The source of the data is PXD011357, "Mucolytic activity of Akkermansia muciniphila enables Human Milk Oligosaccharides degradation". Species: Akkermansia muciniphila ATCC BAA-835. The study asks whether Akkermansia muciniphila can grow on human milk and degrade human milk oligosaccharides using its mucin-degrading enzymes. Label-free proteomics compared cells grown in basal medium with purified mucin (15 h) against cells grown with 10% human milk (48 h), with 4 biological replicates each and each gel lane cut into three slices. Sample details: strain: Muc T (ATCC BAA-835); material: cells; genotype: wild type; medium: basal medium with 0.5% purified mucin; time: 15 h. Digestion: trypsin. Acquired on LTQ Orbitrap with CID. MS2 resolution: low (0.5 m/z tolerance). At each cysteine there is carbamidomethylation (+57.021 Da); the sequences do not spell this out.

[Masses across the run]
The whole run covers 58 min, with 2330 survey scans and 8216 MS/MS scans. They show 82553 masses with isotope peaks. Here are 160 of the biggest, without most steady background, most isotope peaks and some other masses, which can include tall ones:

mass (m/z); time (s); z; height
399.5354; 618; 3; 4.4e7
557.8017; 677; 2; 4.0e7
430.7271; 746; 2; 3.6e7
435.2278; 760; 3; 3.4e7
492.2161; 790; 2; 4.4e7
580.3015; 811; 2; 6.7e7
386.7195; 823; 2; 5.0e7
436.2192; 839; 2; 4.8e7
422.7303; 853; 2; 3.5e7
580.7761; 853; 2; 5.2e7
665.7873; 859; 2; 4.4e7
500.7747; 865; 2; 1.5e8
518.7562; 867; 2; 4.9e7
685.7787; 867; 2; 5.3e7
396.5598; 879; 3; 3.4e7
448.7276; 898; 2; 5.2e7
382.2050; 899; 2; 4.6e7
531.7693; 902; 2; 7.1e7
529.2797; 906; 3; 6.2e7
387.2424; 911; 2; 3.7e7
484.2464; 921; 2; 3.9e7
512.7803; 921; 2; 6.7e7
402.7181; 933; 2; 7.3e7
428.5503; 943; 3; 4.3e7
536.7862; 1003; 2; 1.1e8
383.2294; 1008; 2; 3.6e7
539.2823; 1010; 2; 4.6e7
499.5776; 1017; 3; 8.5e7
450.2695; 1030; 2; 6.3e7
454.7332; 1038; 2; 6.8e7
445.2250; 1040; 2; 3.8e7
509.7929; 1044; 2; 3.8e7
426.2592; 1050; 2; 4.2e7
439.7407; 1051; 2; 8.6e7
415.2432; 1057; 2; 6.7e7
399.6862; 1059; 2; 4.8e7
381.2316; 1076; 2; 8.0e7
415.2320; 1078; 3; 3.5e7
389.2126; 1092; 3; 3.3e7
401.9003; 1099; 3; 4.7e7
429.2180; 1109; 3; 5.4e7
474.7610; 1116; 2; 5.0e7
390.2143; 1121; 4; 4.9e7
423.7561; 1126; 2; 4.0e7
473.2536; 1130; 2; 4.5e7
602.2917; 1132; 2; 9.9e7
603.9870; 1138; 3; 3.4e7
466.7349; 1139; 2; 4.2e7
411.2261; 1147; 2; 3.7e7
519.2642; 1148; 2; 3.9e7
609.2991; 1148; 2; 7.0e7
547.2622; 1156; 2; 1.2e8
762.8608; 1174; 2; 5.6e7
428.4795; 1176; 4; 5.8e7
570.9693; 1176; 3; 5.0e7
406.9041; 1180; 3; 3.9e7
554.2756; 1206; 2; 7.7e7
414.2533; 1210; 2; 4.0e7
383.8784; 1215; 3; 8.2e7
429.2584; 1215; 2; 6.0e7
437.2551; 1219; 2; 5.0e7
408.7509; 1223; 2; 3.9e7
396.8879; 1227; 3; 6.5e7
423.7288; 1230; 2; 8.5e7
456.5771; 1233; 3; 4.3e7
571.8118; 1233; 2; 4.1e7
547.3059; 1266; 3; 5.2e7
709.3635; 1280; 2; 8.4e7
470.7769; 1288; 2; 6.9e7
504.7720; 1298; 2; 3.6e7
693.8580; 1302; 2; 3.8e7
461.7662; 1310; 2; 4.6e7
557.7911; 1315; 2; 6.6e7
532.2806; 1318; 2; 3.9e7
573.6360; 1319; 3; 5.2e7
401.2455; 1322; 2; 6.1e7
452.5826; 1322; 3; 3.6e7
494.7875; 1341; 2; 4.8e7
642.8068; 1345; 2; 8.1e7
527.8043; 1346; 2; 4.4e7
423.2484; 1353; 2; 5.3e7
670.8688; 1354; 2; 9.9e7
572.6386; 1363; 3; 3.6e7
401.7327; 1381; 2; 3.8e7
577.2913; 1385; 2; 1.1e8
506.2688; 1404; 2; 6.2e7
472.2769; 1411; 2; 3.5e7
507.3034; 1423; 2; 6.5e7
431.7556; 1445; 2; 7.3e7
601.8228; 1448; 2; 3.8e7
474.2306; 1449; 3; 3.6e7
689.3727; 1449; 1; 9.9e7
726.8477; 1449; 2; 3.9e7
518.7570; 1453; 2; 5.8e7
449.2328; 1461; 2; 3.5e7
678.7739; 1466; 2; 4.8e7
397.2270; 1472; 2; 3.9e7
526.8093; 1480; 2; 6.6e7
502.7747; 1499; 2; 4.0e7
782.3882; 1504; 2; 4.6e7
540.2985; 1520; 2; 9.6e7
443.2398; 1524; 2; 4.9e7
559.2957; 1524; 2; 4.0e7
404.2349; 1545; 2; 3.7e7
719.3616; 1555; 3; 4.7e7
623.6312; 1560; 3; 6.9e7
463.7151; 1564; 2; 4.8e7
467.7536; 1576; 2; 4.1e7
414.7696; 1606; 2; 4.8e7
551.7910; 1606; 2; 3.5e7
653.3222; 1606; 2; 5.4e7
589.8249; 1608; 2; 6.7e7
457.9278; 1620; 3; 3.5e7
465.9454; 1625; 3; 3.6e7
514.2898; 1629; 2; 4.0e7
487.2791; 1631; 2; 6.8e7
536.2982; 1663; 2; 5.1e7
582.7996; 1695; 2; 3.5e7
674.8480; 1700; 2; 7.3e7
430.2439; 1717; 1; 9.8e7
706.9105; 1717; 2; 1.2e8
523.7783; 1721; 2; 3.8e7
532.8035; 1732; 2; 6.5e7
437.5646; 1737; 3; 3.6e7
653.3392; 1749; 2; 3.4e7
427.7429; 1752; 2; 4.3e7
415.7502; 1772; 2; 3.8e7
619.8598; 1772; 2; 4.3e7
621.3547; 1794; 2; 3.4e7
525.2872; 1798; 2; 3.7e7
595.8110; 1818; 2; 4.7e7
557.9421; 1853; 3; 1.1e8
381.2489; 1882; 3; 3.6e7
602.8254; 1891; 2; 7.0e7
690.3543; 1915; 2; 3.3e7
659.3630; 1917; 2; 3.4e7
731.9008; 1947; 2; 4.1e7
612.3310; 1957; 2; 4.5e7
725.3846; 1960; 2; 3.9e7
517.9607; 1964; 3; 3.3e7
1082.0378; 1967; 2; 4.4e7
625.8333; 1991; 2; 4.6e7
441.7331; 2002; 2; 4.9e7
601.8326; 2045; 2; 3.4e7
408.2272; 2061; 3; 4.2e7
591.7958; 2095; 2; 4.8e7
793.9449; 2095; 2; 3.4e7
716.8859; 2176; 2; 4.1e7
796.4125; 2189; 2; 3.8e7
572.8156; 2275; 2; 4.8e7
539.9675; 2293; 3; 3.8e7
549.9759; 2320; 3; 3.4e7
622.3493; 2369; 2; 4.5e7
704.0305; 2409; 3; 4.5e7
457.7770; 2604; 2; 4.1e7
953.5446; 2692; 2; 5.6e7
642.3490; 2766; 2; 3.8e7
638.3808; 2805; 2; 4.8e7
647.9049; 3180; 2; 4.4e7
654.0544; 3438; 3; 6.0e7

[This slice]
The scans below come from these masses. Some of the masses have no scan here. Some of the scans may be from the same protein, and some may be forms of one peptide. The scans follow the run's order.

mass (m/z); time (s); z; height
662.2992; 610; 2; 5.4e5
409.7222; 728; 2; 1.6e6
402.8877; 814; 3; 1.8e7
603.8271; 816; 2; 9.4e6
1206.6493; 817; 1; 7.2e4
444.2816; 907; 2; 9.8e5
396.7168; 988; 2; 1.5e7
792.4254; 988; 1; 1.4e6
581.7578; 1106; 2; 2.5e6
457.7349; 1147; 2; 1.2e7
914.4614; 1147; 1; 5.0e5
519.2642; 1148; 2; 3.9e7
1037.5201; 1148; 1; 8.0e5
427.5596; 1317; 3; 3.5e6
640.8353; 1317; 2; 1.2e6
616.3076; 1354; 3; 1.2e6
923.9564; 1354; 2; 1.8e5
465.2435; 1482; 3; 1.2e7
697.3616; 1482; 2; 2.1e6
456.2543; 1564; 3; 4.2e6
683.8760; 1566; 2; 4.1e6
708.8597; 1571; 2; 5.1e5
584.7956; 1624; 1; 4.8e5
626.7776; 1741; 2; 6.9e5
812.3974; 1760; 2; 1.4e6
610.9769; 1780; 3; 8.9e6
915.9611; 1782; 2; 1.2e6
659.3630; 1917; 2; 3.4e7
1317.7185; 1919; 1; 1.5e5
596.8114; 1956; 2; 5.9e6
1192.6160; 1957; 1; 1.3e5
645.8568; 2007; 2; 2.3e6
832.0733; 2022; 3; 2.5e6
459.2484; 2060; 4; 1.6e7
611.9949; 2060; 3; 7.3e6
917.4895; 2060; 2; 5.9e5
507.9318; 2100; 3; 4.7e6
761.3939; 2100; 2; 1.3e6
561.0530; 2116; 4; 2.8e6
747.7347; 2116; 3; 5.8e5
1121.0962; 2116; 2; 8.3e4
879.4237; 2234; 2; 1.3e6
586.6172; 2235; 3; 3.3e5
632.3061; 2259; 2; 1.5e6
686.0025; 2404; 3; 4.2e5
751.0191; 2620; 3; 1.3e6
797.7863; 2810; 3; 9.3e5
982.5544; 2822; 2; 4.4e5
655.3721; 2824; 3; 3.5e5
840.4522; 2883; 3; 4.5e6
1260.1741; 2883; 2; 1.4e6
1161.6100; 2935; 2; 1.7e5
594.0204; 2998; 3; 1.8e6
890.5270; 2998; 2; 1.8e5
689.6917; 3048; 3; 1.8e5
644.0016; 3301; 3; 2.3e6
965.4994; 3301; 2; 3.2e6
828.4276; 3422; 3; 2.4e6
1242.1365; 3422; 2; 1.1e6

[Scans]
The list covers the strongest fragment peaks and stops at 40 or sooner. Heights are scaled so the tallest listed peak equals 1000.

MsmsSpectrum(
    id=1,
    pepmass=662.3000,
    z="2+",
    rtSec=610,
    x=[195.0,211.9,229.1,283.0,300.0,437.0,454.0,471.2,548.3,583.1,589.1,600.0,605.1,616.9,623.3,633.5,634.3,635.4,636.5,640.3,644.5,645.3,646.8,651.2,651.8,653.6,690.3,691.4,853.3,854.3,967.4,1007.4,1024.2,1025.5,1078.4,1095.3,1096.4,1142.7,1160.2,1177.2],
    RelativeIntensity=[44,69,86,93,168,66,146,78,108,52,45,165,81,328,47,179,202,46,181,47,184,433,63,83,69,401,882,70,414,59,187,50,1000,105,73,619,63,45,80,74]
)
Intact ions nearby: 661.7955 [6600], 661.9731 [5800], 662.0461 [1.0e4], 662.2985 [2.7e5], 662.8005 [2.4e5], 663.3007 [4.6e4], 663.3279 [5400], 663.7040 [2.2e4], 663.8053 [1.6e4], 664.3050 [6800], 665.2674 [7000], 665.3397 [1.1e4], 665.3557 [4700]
Best candidate: NNAGNYGGNDTVK (0.99)
Peak annotations:
y6	633.5
y7	690.3
y8	853.3
y9	967.4
y10	1024.2
y11	1095.3
y11²⁺	548.3
y12²⁺	605.1
b3	300.0
b5	471.2
b6	634.3
b12	1177.2
y10-NH3	1007.4
b2-NH3	211.9
b3-NH3	283.0
b5-NH3	454.0
b2 or y2-NH3	229.1
precursor-H2O²⁺	653.6
b6+i	635.4
y8+i	854.3
y11+i	1096.4

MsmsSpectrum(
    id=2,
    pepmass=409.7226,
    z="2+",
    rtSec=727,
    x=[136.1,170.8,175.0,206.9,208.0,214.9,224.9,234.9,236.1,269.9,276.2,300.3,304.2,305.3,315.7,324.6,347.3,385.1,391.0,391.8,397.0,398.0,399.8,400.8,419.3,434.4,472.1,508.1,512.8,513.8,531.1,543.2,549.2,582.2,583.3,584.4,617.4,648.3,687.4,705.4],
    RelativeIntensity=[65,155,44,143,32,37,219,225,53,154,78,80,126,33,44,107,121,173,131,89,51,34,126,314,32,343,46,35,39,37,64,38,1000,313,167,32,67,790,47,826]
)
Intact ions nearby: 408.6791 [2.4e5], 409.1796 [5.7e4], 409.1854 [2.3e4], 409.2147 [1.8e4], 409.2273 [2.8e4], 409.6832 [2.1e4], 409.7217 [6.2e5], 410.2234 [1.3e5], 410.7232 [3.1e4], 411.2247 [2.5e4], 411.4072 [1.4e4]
Best candidate: IGVDSATR (0.99)
Peak annotations:
y1	175.0
y2	276.2
y3	347.3
y4	434.4
y5	549.2
y6	648.3
y6²⁺	324.6
y7	705.4
b2	170.8
b3	269.9
b4	385.1
b5	472.1
b6	543.2
y5-H2O	531.1
y7-H2O	687.4
precursor-H2O²⁺	400.8

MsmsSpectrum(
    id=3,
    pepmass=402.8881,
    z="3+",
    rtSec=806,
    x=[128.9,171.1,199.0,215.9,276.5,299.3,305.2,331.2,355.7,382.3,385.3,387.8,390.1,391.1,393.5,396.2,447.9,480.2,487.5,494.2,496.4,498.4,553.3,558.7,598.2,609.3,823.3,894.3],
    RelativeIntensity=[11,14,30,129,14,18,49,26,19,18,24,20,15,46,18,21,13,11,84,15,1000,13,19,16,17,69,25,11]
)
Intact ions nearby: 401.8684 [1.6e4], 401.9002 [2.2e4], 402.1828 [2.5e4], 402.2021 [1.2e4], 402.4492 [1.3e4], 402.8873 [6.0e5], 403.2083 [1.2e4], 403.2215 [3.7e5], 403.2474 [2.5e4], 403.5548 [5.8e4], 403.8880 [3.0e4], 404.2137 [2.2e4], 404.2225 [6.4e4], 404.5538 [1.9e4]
Best candidate: TNPALTPEHVK (0.99)
Peak annotations:
y5	609.3
y5²⁺	305.2
y7	823.3
y9²⁺	496.4
y9³⁺	331.2
b2	215.9
b6	598.2
y9-H2O²⁺	487.5
b2-NH3	199.0

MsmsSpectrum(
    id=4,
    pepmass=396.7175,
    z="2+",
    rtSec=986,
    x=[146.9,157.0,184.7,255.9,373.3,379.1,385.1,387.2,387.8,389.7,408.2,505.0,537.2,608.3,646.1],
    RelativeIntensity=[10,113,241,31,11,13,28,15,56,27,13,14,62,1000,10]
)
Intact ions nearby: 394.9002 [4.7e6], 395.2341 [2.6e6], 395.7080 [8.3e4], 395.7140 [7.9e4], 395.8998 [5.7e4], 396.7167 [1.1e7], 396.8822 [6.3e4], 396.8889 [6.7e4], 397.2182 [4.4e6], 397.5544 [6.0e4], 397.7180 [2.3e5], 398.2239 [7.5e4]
Best candidate: AIAEFNK (0.99)
Peak annotations:
y4	537.2
y5	608.3
b2	184.7
b3	255.9
b4	385.1
a2	157.0
precursor-H2O²⁺	387.8

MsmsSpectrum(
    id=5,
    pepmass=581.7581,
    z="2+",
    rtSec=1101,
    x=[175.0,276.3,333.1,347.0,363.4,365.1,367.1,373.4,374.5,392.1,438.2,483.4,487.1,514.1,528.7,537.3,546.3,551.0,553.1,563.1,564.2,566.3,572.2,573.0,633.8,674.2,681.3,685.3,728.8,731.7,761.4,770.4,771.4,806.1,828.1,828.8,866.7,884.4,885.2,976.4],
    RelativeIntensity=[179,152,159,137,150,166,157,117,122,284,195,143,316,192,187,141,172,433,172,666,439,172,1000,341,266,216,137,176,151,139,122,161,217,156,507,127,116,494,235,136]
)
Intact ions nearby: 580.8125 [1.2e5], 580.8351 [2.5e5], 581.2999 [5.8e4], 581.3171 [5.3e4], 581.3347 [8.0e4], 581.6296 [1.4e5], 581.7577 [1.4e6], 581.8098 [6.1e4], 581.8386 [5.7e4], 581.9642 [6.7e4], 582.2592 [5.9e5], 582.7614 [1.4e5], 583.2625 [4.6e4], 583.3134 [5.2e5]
Best candidate: unidentified

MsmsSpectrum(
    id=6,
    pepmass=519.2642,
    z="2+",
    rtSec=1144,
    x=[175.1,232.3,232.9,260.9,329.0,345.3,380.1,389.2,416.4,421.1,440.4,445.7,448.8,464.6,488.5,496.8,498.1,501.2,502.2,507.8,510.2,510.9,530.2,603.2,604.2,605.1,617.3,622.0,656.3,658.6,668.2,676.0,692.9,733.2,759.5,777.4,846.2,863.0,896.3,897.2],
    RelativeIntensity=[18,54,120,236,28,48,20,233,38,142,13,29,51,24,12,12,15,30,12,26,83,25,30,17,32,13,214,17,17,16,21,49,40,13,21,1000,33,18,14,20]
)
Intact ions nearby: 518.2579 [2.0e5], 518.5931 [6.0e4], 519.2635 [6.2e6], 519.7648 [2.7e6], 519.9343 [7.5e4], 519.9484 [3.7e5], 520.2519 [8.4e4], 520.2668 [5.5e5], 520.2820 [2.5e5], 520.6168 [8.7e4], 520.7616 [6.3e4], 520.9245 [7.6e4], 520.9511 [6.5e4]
Best candidate: FICSNAGLR (0.99)
Peak annotations:
y1	175.1
y3	345.3
y4	416.4
y5	530.2
y6	617.3
y7	777.4
y7²⁺	389.2
y8²⁺	445.7
b2	260.9
b3	421.1
y7-H2O	759.5
b5-H2O	604.2
b8-NH3	846.2
a2	232.9
precursor-H2O²⁺	510.2

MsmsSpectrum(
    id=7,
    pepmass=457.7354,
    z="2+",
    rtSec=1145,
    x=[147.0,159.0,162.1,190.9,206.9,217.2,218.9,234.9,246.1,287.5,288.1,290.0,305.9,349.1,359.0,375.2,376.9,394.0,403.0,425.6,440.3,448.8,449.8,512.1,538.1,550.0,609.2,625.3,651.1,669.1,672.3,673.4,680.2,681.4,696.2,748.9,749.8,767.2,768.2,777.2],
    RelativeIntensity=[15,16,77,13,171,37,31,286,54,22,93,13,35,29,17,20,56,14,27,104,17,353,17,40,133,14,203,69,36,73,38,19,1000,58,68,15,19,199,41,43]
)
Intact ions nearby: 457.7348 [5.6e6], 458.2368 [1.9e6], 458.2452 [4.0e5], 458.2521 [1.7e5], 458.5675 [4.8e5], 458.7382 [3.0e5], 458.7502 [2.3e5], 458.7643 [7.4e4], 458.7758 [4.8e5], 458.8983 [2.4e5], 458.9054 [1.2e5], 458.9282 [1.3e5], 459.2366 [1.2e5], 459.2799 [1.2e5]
Best candidate: FSAAYEVK (0.99)
Peak annotations:
y2	246.1
y4	538.1
y5	609.2
y6	680.2
y7	767.2
b2	234.9
b3	305.9
b4	376.9
b6	669.1
b7	768.2
b4-H2O	359.0
b6-H2O	651.1
a2	206.9
a4	349.1
a5	512.1
precursor-H2O²⁺	448.8
y6+i	681.4

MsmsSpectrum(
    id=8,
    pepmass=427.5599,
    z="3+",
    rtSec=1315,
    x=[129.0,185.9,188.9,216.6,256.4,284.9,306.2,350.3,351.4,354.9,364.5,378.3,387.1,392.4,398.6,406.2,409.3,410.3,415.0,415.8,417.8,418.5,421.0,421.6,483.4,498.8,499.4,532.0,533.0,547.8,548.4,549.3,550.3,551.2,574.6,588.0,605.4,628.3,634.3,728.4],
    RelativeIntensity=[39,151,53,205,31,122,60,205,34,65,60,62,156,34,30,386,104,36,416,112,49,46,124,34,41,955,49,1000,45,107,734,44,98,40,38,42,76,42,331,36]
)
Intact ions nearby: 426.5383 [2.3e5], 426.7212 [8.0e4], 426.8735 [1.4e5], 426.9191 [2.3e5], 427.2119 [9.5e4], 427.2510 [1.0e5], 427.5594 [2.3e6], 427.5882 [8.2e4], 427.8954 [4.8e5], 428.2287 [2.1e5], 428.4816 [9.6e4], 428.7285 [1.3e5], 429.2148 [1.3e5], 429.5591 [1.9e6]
Best candidate: ANVFSKPDFQK (0.90)
Peak annotations:
y5	634.3
y8²⁺	498.8
y9²⁺	548.4
y10²⁺	605.4
b2	185.9
b3	284.9
b4²⁺	216.6
b4-NH3	415.0
b4-NH3+i	415.8

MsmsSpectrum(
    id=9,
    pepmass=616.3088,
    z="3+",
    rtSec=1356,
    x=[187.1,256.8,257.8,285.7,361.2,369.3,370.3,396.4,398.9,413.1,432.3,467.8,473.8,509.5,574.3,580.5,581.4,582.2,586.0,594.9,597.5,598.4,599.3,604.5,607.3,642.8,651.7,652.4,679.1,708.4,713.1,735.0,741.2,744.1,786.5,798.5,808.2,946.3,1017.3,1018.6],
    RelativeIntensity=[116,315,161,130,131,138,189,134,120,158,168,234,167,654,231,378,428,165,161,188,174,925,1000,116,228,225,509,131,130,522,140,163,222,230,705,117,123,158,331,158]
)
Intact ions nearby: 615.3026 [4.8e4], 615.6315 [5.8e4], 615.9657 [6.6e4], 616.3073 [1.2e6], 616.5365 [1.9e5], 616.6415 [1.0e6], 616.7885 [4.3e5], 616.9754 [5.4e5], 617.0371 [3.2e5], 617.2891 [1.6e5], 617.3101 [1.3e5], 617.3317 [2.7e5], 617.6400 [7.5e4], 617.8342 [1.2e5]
Best candidate: REAQTQEAM[+15.9949]QLLAEGR (0.99)
Peak annotations:
y3	361.2
y4	432.3
y7	786.5
b11²⁺	651.7
b12²⁺	708.4
b13²⁺	744.1
b11-H2O²⁺	642.8
b13-H2O²⁺	735.0

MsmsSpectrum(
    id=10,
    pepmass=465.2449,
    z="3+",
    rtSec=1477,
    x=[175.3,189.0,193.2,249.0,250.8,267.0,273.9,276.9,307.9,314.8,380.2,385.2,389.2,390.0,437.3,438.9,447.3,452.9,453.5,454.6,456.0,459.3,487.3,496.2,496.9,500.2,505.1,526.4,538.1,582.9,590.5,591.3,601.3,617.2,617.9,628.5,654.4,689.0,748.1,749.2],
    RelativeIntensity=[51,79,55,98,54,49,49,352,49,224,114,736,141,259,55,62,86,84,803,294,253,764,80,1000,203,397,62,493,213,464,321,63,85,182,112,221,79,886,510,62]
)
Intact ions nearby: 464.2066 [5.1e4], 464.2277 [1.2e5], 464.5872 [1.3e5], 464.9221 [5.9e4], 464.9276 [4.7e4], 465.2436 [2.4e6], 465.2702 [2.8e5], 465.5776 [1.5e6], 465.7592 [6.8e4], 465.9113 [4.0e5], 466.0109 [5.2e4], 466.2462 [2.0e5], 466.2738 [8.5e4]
Best candidate: QTLEYMKDPIR (0.99)
Peak annotations:
y1	175.3
y3	385.2
y3²⁺	193.2
y4	500.2
y4²⁺	250.8
y5	628.5
y5²⁺	314.8
y6²⁺	380.2
y8²⁺	526.4
y9²⁺	582.9
y9³⁺	389.2
b8²⁺	505.1
y7-H2O²⁺	452.9
b7-H2O²⁺	438.9
b8-H2O²⁺	496.2
b10-H2O²⁺	601.3
precursor-H2O³⁺	459.3

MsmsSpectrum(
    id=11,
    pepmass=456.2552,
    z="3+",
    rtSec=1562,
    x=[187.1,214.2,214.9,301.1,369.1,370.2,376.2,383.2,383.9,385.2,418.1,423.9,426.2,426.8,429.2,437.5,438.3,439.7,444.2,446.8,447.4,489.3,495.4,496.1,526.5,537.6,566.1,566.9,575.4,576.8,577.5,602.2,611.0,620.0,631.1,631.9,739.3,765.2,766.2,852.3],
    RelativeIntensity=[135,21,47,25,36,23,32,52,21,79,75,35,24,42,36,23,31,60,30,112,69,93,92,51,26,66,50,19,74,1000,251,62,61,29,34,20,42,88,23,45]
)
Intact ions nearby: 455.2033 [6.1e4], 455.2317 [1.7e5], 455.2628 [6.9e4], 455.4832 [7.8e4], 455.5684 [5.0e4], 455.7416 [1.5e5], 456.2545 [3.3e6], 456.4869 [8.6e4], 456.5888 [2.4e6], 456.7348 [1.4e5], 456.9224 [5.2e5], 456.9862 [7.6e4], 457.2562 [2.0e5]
Best candidate: DVYHIHIISAAK (0.99)
Peak annotations:
y5	489.3
y6	602.2
y7	739.3
y8	852.3
y8²⁺	426.8
y9²⁺	495.4
y10²⁺	576.8
b2	214.9
b6	765.2
b6²⁺	383.2
b7²⁺	439.7
b8²⁺	496.1
b6+i	766.2

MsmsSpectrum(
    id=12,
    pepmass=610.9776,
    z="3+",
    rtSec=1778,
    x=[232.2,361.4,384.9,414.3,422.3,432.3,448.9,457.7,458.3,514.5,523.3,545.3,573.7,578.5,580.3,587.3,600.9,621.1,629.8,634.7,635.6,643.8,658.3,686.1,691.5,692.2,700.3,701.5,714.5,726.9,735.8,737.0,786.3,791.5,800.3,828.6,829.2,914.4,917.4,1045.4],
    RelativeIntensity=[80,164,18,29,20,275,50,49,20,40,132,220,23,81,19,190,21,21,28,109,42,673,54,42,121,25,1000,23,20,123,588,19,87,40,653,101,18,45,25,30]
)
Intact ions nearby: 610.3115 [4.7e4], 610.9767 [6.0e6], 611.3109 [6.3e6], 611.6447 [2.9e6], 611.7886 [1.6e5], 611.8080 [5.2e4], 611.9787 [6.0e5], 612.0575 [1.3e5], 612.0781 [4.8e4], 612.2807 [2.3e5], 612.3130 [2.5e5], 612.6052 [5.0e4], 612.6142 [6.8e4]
Relative to scan 9, this peptide measures about 15.99 Da lighter. Shared peaks include scan 9's y3, y4 and y7. Shifted by that mass, divided by the ion's charge: that scan's b11²⁺ to 643.8, b12²⁺ to 700.3, b13²⁺ to 735.8.
Best candidate: REAQTQEAMQLLAEGR (0.99)
Peak annotations:
y2	232.2
y3	361.4
y4	432.3
y5	545.3
y6	658.3
y7	786.3
y8	917.4
b6	714.5
b7²⁺	422.3
b8	914.4
b8²⁺	457.7
b9	1045.4
b9²⁺	523.3
b10²⁺	587.3
b11²⁺	643.8
b12²⁺	700.3
b13²⁺	735.8
b14²⁺	800.3
y4-H2O	414.3
b10-H2O²⁺	578.5
b11-H2O²⁺	634.7
b12-H2O²⁺	691.5
b13-H2O²⁺	726.9
b14-H2O²⁺	791.5

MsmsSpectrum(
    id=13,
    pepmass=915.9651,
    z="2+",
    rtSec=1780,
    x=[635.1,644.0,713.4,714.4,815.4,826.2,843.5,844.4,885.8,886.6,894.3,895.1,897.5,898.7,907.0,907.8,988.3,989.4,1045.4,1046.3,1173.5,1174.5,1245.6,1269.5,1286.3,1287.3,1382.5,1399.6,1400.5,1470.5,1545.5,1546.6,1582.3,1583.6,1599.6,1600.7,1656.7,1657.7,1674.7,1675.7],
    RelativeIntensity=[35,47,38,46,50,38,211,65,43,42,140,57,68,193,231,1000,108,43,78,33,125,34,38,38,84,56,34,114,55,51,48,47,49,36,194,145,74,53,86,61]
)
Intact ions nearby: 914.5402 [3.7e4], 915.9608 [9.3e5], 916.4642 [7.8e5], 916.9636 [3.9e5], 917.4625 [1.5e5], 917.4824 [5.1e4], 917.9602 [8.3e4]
Best candidate: REAQTQEAMQLLAEGR (0.99)
Peak annotations:
y9	988.3
y11	1245.6
y15	1674.7
b6	714.4
b7	843.5
b9	1045.4
b10	1173.5
b11	1286.3
b12	1399.6
b13	1470.5
b14	1599.6
b7-NH3	826.2
b8-NH3	897.5
b11-NH3	1269.5
b12-NH3	1382.5
a7	815.4
precursor-H2O²⁺	907.0
precursor-NH3²⁺	907.8
b7+i	844.4
y9+i	989.4
b9+i	1046.3
b10+i	1174.5
b11+i	1287.3
b12+i	1400.5
b14+i	1600.7
y15+i	1675.7

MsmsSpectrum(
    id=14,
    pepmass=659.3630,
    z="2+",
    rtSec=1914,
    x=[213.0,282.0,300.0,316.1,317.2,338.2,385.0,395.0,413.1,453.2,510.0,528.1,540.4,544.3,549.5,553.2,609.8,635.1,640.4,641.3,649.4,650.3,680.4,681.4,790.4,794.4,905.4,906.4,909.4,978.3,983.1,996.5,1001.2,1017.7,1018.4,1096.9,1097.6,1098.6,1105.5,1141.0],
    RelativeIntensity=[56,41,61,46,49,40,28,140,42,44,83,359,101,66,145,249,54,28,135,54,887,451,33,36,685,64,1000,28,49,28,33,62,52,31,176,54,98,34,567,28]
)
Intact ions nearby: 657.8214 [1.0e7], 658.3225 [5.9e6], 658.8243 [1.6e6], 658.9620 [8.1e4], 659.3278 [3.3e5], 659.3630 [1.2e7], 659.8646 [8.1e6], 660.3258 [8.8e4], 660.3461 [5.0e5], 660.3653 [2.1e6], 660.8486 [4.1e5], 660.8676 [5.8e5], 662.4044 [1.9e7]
Best candidate: VLSIDPYNVAAR (0.99)
Peak annotations:
y3	317.2
y7	790.4
y8	905.4
y8²⁺	453.2
y9	1018.4
y10	1105.5
y10²⁺	553.2
y11²⁺	609.8
b2	213.0
b4	413.1
b5	528.1
b3-H2O	282.0
b4-H2O	395.0
y9²⁺ or b5-H2O	510.0
y8+i	906.4

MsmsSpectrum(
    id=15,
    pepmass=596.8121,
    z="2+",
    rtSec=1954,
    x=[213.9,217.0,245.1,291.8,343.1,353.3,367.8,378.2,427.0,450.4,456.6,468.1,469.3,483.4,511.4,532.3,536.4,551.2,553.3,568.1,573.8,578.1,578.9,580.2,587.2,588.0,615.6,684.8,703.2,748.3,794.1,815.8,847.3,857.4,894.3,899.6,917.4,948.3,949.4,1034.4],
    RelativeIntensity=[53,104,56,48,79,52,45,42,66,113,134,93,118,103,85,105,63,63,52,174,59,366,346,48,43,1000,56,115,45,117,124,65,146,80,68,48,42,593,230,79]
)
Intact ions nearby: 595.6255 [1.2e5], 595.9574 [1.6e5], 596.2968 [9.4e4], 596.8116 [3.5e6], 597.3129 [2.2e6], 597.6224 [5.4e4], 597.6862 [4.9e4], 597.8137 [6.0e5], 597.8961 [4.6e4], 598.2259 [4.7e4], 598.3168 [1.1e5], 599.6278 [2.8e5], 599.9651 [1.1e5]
Best candidate: MLTVEELTEK (0.99)
Peak annotations:
y6	748.3
y7	847.3
y8	948.3
b2	245.1
b6	703.2
b8	917.4
b4-H2O	427.0
a2	217.0
precursor-H2O²⁺	588.0
y8+i	949.4

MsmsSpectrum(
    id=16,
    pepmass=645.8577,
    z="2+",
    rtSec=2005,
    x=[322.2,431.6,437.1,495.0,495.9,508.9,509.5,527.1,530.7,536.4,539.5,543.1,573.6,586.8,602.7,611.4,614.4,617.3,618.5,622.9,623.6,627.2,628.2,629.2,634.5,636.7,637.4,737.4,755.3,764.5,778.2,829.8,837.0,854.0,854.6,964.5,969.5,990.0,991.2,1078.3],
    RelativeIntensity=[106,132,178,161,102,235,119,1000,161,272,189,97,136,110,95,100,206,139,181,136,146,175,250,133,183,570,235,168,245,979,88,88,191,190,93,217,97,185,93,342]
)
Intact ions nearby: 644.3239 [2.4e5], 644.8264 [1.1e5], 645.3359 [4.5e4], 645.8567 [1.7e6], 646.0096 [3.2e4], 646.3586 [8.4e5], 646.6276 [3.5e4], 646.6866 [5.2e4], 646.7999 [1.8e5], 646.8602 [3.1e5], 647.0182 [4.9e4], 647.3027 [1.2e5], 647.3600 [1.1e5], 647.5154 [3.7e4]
Best candidate: LVNTVEVVDFR (0.99)
Peak annotations:
y2	322.2
y3	437.1
y6	764.5
y8	964.5
y9	1078.3
b5	527.1
b7	755.3
b8	854.6
b9	969.5
y5-H2O	617.3
b7-H2O	737.4
precursor-H2O²⁺	636.7

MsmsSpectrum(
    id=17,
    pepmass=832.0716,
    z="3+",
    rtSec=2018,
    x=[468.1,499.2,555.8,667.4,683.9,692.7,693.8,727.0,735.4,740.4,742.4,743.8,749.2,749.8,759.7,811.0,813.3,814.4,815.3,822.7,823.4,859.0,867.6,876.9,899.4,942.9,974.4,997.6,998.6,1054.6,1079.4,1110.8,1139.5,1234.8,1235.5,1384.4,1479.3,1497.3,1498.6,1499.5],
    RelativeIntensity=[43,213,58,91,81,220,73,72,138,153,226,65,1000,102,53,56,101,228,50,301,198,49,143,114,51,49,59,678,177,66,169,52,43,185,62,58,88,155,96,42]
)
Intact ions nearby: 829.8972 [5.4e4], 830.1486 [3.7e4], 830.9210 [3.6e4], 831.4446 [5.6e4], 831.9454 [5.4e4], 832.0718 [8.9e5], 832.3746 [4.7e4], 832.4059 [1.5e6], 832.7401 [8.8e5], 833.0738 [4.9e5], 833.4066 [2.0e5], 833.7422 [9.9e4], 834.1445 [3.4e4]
Best candidate: EALDKYNAAYNMLPSAPINDQR (0.90)
Peak annotations:
y6	742.4
y7	813.3
y9	997.6
y9²⁺	499.2
y10²⁺	555.8
b10	1139.5
b12	1384.4
b12²⁺	692.7
b13²⁺	749.2
b16²⁺	876.9
b13-H2O²⁺	740.4
y9+i	998.6

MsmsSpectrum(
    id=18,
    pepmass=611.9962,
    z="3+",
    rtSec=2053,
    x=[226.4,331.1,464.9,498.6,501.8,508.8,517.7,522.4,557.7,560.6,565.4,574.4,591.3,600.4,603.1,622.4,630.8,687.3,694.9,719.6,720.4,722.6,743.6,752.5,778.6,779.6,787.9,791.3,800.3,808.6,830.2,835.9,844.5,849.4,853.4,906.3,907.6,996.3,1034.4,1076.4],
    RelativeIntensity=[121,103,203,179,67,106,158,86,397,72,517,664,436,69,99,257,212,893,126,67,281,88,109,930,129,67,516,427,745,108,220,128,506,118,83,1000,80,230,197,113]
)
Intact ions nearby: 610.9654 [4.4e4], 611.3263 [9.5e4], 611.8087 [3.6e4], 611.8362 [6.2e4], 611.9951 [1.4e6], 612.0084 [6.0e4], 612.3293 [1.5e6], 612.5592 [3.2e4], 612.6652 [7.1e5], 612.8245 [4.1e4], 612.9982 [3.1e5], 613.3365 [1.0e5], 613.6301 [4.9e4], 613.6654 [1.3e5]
Best candidate: VGRYDEADKLLQDAIK (0.99)
Peak annotations:
y3	331.1
y6	687.3
y7	800.3
y8²⁺	464.9
y9²⁺	522.4
y10²⁺	557.7
b5	591.3
b6	720.4
b7	791.3
b8	906.3
b9	1034.4
b9²⁺	517.7
b11²⁺	630.8
b12²⁺	694.9
b13²⁺	752.5
b14²⁺	787.9
b15²⁺	844.5
b9-H2O²⁺	508.8
b10-H2O²⁺	565.4
b13-H2O²⁺	743.6
y5 or b10²⁺	574.4
b15-NH3²⁺ or b15-H2O²⁺	835.9

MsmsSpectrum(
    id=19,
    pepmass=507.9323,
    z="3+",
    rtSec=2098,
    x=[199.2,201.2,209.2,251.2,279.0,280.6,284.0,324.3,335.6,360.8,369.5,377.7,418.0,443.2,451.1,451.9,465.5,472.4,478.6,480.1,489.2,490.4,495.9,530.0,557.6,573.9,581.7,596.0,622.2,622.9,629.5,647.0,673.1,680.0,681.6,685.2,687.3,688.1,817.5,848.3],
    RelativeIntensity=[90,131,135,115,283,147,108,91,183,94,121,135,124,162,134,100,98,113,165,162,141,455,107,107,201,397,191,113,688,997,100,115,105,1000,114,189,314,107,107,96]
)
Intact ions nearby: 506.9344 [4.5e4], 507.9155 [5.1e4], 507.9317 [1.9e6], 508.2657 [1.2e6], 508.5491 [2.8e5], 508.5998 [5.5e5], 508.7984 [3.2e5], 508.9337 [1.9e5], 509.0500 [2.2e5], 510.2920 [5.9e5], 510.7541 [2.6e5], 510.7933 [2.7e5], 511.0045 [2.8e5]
Against scan 18, this peptide measures about 312.19 Da lighter. Shared peaks include scan 18's y6 and y10²⁺. Moved by the same mass: that scan's b5 to 279.0 (b2 here).
Best candidate: YDEADKLLQDAIK (0.99)
Peak annotations:
y5	573.9
y6	687.3
y10²⁺	557.6
y11²⁺	622.2
y12²⁺	680.0
b2	279.0
b7²⁺	418.0

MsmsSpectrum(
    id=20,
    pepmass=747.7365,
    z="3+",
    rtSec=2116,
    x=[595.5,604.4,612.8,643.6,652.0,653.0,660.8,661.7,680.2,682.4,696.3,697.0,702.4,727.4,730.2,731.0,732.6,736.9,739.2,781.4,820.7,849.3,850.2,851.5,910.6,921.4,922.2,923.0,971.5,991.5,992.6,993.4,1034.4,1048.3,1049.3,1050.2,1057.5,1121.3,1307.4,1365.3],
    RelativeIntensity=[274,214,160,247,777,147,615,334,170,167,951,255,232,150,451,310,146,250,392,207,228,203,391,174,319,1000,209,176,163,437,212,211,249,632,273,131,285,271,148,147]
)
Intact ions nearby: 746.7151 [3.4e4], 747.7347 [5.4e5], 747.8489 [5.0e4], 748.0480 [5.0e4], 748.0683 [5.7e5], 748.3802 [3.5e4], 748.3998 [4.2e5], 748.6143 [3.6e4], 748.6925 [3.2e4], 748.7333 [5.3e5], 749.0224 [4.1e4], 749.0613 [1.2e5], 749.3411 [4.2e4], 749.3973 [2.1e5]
Best candidate: KEAIANHIGDASIAVAQEYIK (0.99)
Peak annotations:
y5	680.2
y7	850.2
y8	921.4
y9	1034.4
y10	1121.3
y12	1307.4
y14²⁺	739.2
y20²⁺	1057.5
b12²⁺	604.4
b13²⁺	660.8
b14²⁺	696.3
b16²⁺	781.4
b19²⁺	991.5
b20²⁺	1048.3
b15-H2O²⁺	736.9
a8	849.3
y8+i	922.2

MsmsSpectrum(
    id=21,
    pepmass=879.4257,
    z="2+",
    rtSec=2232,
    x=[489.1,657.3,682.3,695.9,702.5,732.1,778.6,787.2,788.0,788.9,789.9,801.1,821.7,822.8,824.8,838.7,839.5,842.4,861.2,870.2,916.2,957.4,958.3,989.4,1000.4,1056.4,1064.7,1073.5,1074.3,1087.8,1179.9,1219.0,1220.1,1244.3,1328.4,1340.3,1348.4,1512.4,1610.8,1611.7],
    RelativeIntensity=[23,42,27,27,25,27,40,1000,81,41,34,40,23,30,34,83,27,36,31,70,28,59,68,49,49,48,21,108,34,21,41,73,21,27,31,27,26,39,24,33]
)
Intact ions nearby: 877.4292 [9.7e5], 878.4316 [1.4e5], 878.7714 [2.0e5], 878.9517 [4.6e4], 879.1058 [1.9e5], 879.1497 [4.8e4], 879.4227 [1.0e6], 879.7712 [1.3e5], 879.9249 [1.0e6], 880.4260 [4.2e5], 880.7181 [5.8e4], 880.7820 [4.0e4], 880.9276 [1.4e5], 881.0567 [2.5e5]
Best candidate: LAPQEYVDNFYGDVK (0.99)
Peak annotations:
y7	842.4
y8	957.4
y9	1056.4
y11	1348.4
y13²⁺	787.2
y14²⁺	822.8
b6	702.5
b13	1512.4
b14	1611.7

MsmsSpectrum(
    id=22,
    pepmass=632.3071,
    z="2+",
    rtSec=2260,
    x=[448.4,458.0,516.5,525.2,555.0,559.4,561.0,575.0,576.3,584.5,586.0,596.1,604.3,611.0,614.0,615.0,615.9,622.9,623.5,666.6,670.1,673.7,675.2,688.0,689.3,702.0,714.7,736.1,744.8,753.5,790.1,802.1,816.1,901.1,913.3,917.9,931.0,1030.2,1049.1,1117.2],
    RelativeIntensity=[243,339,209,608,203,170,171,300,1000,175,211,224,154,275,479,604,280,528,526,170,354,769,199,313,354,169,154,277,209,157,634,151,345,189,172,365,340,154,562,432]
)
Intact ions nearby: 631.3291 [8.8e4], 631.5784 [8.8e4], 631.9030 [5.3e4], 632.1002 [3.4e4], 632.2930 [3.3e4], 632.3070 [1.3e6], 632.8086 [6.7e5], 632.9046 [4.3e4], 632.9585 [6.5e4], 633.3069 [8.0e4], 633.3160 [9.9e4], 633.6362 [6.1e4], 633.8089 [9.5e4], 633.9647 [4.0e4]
Best candidate: DVMQTIGADWK (0.99)
Peak annotations:
y6	689.3
y7	790.1
y9	1049.1
y9²⁺	525.2
b5	575.0
b6	688.0
b8	816.1
b9	931.0
b10	1117.2
y8-NH3	901.1
b6-H2O	670.1
precursor-H2O²⁺	622.9

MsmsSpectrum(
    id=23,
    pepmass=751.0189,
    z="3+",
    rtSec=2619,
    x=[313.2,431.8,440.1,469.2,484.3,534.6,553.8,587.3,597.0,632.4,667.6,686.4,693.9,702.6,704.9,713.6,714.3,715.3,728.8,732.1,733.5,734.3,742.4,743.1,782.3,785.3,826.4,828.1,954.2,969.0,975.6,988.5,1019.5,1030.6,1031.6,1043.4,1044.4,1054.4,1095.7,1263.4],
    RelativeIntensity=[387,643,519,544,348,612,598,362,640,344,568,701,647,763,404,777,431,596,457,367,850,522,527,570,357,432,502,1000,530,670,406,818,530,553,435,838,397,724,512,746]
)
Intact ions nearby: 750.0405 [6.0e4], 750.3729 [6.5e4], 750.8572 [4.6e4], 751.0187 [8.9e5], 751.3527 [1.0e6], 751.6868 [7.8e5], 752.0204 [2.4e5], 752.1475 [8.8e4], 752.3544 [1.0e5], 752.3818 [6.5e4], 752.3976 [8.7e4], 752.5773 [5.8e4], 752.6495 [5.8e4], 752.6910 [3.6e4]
Best candidate: VNTLLHMAYGYYDLGDYDK (0.90)
Peak annotations:
y5	597.0
y8	988.5
y11²⁺	686.4
y16²⁺	969.0
y17²⁺	1019.5
b9	1043.4
b11	1263.4
b11²⁺	632.4
b12²⁺	713.6
b14²⁺	828.1
b9+i	1044.4

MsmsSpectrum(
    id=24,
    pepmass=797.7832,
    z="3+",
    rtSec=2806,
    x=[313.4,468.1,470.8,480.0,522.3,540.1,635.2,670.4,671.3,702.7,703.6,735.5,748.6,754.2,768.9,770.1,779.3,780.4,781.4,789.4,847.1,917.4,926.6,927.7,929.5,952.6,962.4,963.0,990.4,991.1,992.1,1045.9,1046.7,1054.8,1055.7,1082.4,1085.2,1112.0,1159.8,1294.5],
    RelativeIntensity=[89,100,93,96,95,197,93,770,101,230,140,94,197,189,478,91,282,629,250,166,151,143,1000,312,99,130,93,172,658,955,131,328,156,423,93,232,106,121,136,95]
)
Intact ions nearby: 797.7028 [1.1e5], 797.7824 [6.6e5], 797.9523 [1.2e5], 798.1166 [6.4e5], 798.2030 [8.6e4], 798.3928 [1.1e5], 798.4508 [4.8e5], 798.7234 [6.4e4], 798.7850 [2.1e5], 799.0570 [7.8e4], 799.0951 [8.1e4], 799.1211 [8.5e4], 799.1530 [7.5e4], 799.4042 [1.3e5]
Best candidate: SPVQGAPLEFQLNLVPVRDALK (0.60)
Peak annotations:
y16²⁺	926.6
y17²⁺	962.4
y18²⁺	990.4
y19²⁺	1054.8
y21³⁺	768.9
b6-H2O	522.3

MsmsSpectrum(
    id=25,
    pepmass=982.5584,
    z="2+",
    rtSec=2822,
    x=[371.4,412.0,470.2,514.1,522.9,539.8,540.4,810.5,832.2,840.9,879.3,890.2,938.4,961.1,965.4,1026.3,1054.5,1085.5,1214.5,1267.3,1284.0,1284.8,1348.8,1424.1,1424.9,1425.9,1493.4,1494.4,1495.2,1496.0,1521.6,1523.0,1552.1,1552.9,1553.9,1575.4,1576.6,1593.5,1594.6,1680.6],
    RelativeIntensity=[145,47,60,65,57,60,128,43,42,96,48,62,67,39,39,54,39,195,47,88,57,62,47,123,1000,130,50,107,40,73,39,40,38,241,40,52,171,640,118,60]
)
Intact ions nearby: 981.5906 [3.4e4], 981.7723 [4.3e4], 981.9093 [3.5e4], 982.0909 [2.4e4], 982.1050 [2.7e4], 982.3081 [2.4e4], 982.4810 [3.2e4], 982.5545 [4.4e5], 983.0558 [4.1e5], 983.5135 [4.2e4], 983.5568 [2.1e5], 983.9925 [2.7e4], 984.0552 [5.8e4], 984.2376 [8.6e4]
Best candidate: SPVQGAPLEFQLNLVPVR (0.99)
Peak annotations:
y3	371.4
y4	470.2
y7	810.5
y8	938.4
y9	1085.5
y10	1214.5
y12	1424.9
y14	1552.9
y15²⁺	840.9
b4	412.0
b6	540.4
b9	879.3
b10	1026.3
b12	1267.3
b14	1494.4
b15	1593.5
b15-NH3	1576.6
y12+i	1425.9
y14+i	1553.9
b15+i	1594.6

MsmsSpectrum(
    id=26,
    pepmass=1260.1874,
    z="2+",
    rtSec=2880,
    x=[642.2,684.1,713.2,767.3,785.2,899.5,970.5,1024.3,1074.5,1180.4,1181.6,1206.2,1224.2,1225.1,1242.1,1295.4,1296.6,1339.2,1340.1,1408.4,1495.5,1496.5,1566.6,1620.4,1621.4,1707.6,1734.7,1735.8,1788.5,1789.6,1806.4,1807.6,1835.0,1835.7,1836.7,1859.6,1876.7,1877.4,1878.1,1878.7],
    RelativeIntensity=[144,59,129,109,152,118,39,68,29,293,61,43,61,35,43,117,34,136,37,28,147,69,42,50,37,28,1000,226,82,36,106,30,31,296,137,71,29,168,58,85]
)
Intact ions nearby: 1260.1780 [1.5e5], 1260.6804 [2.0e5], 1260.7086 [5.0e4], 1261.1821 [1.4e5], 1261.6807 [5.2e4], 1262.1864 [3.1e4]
Best candidate: AGQDAAGLTPAASLDPLASVAPDLVAK (0.90)
Peak annotations:
y6	642.2
y7	713.2
y9	899.5
y10	970.5
y12	1180.4
y13	1295.4
y15	1495.5
y16	1566.6
y18	1734.7
y19	1835.7
y23²⁺	1074.5
b8	684.1
b9	785.2
b12	1024.3
b15	1339.2
b19	1707.6
b9-H2O	767.3
b14-H2O	1206.2
b20-H2O	1788.5
b21-H2O	1859.6
b15+i	1340.1
y15+i	1496.5
y18+i	1735.8
y19+i	1836.7

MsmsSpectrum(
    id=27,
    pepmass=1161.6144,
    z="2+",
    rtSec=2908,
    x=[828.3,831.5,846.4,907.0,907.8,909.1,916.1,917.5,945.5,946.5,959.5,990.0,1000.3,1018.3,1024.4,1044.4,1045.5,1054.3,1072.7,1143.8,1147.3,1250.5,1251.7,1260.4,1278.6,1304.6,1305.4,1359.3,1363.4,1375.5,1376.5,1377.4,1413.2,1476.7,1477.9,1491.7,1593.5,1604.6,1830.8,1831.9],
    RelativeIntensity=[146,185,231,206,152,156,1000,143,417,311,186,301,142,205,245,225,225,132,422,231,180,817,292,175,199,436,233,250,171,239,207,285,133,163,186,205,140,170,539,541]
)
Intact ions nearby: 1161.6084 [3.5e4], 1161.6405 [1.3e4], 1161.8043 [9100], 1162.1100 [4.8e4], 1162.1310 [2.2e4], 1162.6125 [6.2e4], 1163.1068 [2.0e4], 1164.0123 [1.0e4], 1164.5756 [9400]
Best candidate: SGISFPEGATAFLVNGNSSLVVR (0.90)
Peak annotations:
y8	831.5
y9	945.5
y10	1044.4
y12	1304.6
y13	1375.5
y14	1476.7
y16	1604.6
y18	1830.8
y18²⁺	916.1
y19²⁺	990.0
b9	846.4
b11	1018.3
b13	1278.6
b14	1377.4
b15	1491.7
y18-H2O²⁺	907.0
b9-H2O	828.3
b11-H2O	1000.3
b12-H2O	1147.3
y9+i	946.5
y12+i	1305.4
y13+i	1376.5
y18+i	1831.9

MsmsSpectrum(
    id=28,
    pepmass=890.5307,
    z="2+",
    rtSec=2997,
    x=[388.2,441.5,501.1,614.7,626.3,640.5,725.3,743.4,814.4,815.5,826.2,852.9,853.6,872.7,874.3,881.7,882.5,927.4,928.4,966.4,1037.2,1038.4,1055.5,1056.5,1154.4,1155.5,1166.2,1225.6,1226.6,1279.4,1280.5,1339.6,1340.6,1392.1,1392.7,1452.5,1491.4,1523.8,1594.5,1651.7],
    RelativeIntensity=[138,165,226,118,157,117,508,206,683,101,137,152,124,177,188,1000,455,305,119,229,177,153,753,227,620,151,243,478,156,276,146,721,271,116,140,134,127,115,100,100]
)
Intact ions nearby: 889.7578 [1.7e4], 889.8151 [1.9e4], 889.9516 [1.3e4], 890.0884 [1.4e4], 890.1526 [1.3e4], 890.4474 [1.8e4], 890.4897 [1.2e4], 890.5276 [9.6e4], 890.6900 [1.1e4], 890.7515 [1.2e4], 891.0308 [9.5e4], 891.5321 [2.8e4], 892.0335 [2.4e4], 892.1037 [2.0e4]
Best candidate: KGAALNAVQIAELLVNR (0.99)
Peak annotations:
y3	388.2
y4	501.1
y6	743.4
y7	814.4
y8	927.4
y9	1055.5
y10	1154.4
y11	1225.6
y12	1339.6
y13	1452.5
y14	1523.8
y16	1651.7
y16²⁺	826.2
b7	626.3
b8	725.3
b9	853.6
b10	966.4
b13	1279.4
b14	1392.7
precursor-H2O²⁺	881.7
y7+i	815.5
y8+i	928.4
y9+i	1056.5
y10+i	1155.5
y11+i	1226.6
b13+i	1280.5
y12+i	1340.6

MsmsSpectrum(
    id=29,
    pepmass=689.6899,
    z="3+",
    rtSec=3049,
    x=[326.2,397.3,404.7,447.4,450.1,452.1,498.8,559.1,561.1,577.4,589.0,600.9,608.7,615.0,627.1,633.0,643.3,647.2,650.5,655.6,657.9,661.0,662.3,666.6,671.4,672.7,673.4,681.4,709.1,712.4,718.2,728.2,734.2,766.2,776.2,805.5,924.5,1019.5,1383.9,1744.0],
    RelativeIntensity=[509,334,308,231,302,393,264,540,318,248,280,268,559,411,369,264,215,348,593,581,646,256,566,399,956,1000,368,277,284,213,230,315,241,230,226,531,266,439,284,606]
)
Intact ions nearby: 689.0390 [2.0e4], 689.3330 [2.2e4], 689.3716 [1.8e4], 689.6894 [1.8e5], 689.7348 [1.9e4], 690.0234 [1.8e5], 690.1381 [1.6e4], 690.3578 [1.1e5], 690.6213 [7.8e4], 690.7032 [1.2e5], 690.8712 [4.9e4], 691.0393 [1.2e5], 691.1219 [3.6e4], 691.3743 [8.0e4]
Best candidate: no confident match

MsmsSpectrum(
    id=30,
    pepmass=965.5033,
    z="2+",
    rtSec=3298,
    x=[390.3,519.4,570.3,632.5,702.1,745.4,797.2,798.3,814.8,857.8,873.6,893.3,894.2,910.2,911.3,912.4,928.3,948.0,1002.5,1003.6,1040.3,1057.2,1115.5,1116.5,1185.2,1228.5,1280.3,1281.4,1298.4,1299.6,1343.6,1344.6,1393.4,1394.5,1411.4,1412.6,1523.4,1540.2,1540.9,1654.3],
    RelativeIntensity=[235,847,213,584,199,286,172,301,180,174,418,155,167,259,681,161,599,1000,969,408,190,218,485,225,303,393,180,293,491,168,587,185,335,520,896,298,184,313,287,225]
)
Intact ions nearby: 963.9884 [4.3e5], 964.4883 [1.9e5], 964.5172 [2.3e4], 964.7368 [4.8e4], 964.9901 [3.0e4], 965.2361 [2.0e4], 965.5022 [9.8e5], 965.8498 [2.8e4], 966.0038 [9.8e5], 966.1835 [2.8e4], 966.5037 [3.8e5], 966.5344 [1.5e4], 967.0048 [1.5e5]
Best candidate: NTSGNLDLIEQLIENTR (0.99)
Peak annotations:
y3	390.3
y4	519.4
y5	632.5
y6	745.4
y7	873.6
y8	1002.5
y9	1115.5
y10	1228.5
y11	1343.6
y14²⁺	814.8
y15²⁺	857.8
b7	702.1
b9	928.3
b10	1057.2
b12	1298.4
b13	1411.4
b14	1540.9
b6-NH3	570.3
b8-H2O	797.2
b8-NH3	798.3
b9-H2O	910.2
b10-NH3	1040.3
b12-NH3	1281.4
y8+i	1003.6
y9+i	1116.5
b12+i	1299.6
y11+i	1344.6
b13+i	1412.6

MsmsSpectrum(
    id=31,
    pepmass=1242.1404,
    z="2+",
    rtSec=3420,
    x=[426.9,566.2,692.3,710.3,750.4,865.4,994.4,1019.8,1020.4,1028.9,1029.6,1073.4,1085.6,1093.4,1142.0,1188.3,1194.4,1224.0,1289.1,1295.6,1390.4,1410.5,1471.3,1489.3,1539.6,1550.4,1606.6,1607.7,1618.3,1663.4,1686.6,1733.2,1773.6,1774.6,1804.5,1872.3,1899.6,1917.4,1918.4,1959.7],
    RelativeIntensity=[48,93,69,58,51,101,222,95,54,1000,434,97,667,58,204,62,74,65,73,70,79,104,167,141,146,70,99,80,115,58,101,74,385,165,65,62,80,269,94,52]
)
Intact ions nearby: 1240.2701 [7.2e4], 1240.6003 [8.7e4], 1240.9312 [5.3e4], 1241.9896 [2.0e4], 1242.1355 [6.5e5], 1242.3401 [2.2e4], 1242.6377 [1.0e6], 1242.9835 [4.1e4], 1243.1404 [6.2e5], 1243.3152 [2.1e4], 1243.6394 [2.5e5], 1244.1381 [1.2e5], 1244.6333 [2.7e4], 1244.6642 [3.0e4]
Best candidate: SIIIPSVSFEDTTVEDAIDYLR (0.99)
Peak annotations:
y4	566.2
y6	750.4
y7	865.4
y8	994.4
y9	1093.4
y10	1194.4
y11	1295.6
y12	1410.5
y13	1539.6
y14	1686.6
y15	1773.6
y17	1959.7
y18²⁺	1028.9
y19²⁺	1085.6
y20²⁺	1142.0
b7	710.3
b10	1073.4
b11	1188.3
b13	1390.4
y18-H2O²⁺	1019.8
b7-H2O	692.3
y15+i	1774.6

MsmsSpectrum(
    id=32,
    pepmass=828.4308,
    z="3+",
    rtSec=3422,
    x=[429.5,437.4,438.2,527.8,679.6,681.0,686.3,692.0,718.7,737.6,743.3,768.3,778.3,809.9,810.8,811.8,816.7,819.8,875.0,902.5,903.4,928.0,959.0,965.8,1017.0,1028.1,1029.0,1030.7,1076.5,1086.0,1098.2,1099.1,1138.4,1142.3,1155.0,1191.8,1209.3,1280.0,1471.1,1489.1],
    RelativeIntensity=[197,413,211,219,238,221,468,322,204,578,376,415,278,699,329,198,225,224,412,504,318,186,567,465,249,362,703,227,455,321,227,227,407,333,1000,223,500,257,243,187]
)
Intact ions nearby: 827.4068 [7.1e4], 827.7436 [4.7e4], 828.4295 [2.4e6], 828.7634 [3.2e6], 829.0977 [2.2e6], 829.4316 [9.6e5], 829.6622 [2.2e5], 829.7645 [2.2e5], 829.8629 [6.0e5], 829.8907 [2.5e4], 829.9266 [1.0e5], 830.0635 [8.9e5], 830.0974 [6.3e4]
Same neutral mass as scan 31, in a different charge state and at about the same time. The peaks in common include scan 31's y18²⁺, y19²⁺ and y20²⁺.
Best candidate: SIIIPSVSFEDTTVEDAIDYLR (0.60)
Peak annotations:
y5	679.6
y18²⁺	1029.0
y19²⁺	1086.0
y20²⁺	1142.3
b15²⁺	809.9
b19²⁺	1017.0
b21²⁺	1155.0
y16-H2O²⁺	928.0

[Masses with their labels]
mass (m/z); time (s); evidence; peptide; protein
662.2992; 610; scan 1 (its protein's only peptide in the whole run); NNAGNYGGNDTVK; Peptidase M60 domain-containing protein (B2UPI7) (rests on one peptide)
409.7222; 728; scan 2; IGVDSATR; Acetolactate synthase small subunit (B2UQA7)
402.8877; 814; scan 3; TNPALTPEHVK; Type II and III secretion system protein (B2UR39)
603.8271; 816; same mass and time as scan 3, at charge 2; TNPALTPEHVK; Type II and III secretion system protein (B2UR39)
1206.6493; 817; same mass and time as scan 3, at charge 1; TNPALTPEHVK; Type II and III secretion system protein (B2UR39)
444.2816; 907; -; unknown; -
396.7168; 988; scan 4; AIAEFNK; Type II and III secretion system protein (B2UR39)
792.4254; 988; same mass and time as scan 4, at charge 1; AIAEFNK; Type II and III secretion system protein (B2UR39)
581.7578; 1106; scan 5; unknown; -
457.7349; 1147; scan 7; FSAAYEVK; Uncharacterized protein (B2UNY1)
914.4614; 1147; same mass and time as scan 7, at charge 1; FSAAYEVK; Uncharacterized protein (B2UNY1)
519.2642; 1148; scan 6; FICSNAGLR; Type II and III secretion system protein (B2UR39)
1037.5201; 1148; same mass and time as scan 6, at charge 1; FICSNAGLR; Type II and III secretion system protein (B2UR39)
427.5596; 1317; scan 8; ANVFSKPDFQK; Thioredoxin domain (B2ULU7)
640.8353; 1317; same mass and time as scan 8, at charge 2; ANVFSKPDFQK; Thioredoxin domain (B2ULU7)
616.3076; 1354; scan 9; REAQTQEAM[+15.9949]QLLAEGR; Type II and III secretion system protein (B2UR39)
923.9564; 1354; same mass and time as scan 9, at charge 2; REAQTQEAM[+15.9949]QLLAEGR; Type II and III secretion system protein (B2UR39)
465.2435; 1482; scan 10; QTLEYMKDPIR; Type II and III secretion system protein (B2UR39)
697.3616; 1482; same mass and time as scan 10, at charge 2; QTLEYMKDPIR; Type II and III secretion system protein (B2UR39)
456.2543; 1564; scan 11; DVYHIHIISAAK; Uncharacterized protein (B2UNY1)
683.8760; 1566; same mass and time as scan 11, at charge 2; DVYHIHIISAAK; Uncharacterized protein (B2UNY1)
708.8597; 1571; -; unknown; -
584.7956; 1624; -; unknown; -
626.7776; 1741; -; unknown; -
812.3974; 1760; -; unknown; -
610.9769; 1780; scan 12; REAQTQEAMQLLAEGR; Type II and III secretion system protein (B2UR39)
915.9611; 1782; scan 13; REAQTQEAMQLLAEGR; Type II and III secretion system protein (B2UR39)
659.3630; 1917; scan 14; VLSIDPYNVAAR; Type II and III secretion system protein (B2UR39)
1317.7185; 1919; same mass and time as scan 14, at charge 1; VLSIDPYNVAAR; Type II and III secretion system protein (B2UR39)
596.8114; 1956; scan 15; MLTVEELTEK; asd
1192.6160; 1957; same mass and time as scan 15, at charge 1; MLTVEELTEK; asd
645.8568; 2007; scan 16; LVNTVEVVDFR; Acetolactate synthase small subunit (B2UQA7)
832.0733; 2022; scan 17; EALDKYNAAYNMLPSAPINDQR; Type II and III secretion system protein (B2UR39)
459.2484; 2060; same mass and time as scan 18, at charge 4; VGRYDEADKLLQDAIK; Type II and III secretion system protein (B2UR39)
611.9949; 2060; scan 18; VGRYDEADKLLQDAIK; Type II and III secretion system protein (B2UR39)
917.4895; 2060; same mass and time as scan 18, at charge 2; VGRYDEADKLLQDAIK; Type II and III secretion system protein (B2UR39)
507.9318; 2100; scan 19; YDEADKLLQDAIK; Type II and III secretion system protein (B2UR39)
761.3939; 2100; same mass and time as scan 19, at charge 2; YDEADKLLQDAIK; Type II and III secretion system protein (B2UR39)
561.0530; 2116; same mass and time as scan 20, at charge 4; KEAIANHIGDASIAVAQEYIK; Type II and III secretion system protein (B2UR39)
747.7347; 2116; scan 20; KEAIANHIGDASIAVAQEYIK; Type II and III secretion system protein (B2UR39)
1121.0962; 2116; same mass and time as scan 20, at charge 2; KEAIANHIGDASIAVAQEYIK; Type II and III secretion system protein (B2UR39)
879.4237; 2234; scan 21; LAPQEYVDNFYGDVK; Thioredoxin domain (B2ULU7)
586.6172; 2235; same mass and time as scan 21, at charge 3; LAPQEYVDNFYGDVK; Thioredoxin domain (B2ULU7)
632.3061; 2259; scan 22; DVMQTIGADWK; Uncharacterized protein (B2UNY1)
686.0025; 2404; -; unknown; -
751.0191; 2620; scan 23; VNTLLHMAYGYYDLGDYDK; Type II and III secretion system protein (B2UR39)
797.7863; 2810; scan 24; SPVQGAPLEFQLNLVPVRDALK (uncertain); Uncharacterized protein (B2UNY1), if the peptide is right
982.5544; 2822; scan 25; SPVQGAPLEFQLNLVPVR; Uncharacterized protein (B2UNY1)
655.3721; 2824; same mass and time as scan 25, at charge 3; SPVQGAPLEFQLNLVPVR; Uncharacterized protein (B2UNY1)
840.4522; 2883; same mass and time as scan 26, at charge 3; AGQDAAGLTPAASLDPLASVAPDLVAK; Uncharacterized protein (B2UNY1)
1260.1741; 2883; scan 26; AGQDAAGLTPAASLDPLASVAPDLVAK; Uncharacterized protein (B2UNY1)
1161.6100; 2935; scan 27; SGISFPEGATAFLVNGNSSLVVR; Type II and III secretion system protein (B2UR39)
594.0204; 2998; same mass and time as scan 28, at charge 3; KGAALNAVQIAELLVNR; asd
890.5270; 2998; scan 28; KGAALNAVQIAELLVNR; asd
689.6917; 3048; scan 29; unknown; -
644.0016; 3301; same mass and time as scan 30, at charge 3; NTSGNLDLIEQLIENTR; Type II and III secretion system protein (B2UR39)
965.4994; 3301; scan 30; NTSGNLDLIEQLIENTR; Type II and III secretion system protein (B2UR39)
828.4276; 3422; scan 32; SIIIPSVSFEDTTVEDAIDYLR (uncertain); Type II and III secretion system protein (B2UR39), if the peptide is right
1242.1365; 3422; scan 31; SIIIPSVSFEDTTVEDAIDYLR; Type II and III secretion system protein (B2UR39)

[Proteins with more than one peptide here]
- Scans 2 and 16: 2 peptides of Acetolactate synthase small subunit (Amuc_0809, B2UQA7). These scans cover residues 68-78 and 92-99 of its 160 residues.
- Scans 3, 4, 6, 9, 10, 12, 13, 14, 17, 18, 19, 20, 23, 27, 30 and 31: 14 peptides of Type II and III secretion system protein (Amuc_1098, B2UR39). These scans cover residues 64-79, 89-147, 158-179, 184-221, 289-310, 393-401 and 475-514 of its 907 residues. Scan 32 may belong here too.
- Scans 7, 11, 22, 25 and 26: 5 peptides of Uncharacterized protein (Amuc_0513, B2UNY1). These scans cover residues 32-58, 390-400, 571-578, 663-680 and 722-733 of its 733 residues. Scan 24 may belong here too.
- Scans 8 and 21: 2 peptides of Thioredoxin domain (Amuc_0147, B2ULU7). These scans cover residues 59-69 and 173-187 of its 321 residues.
- Scans 15 and 28: 2 peptides of Aspartate-semialdehyde dehydrogenase (asd, B2URK5). These scans cover residues 53-62 and 320-336 of its 336 residues.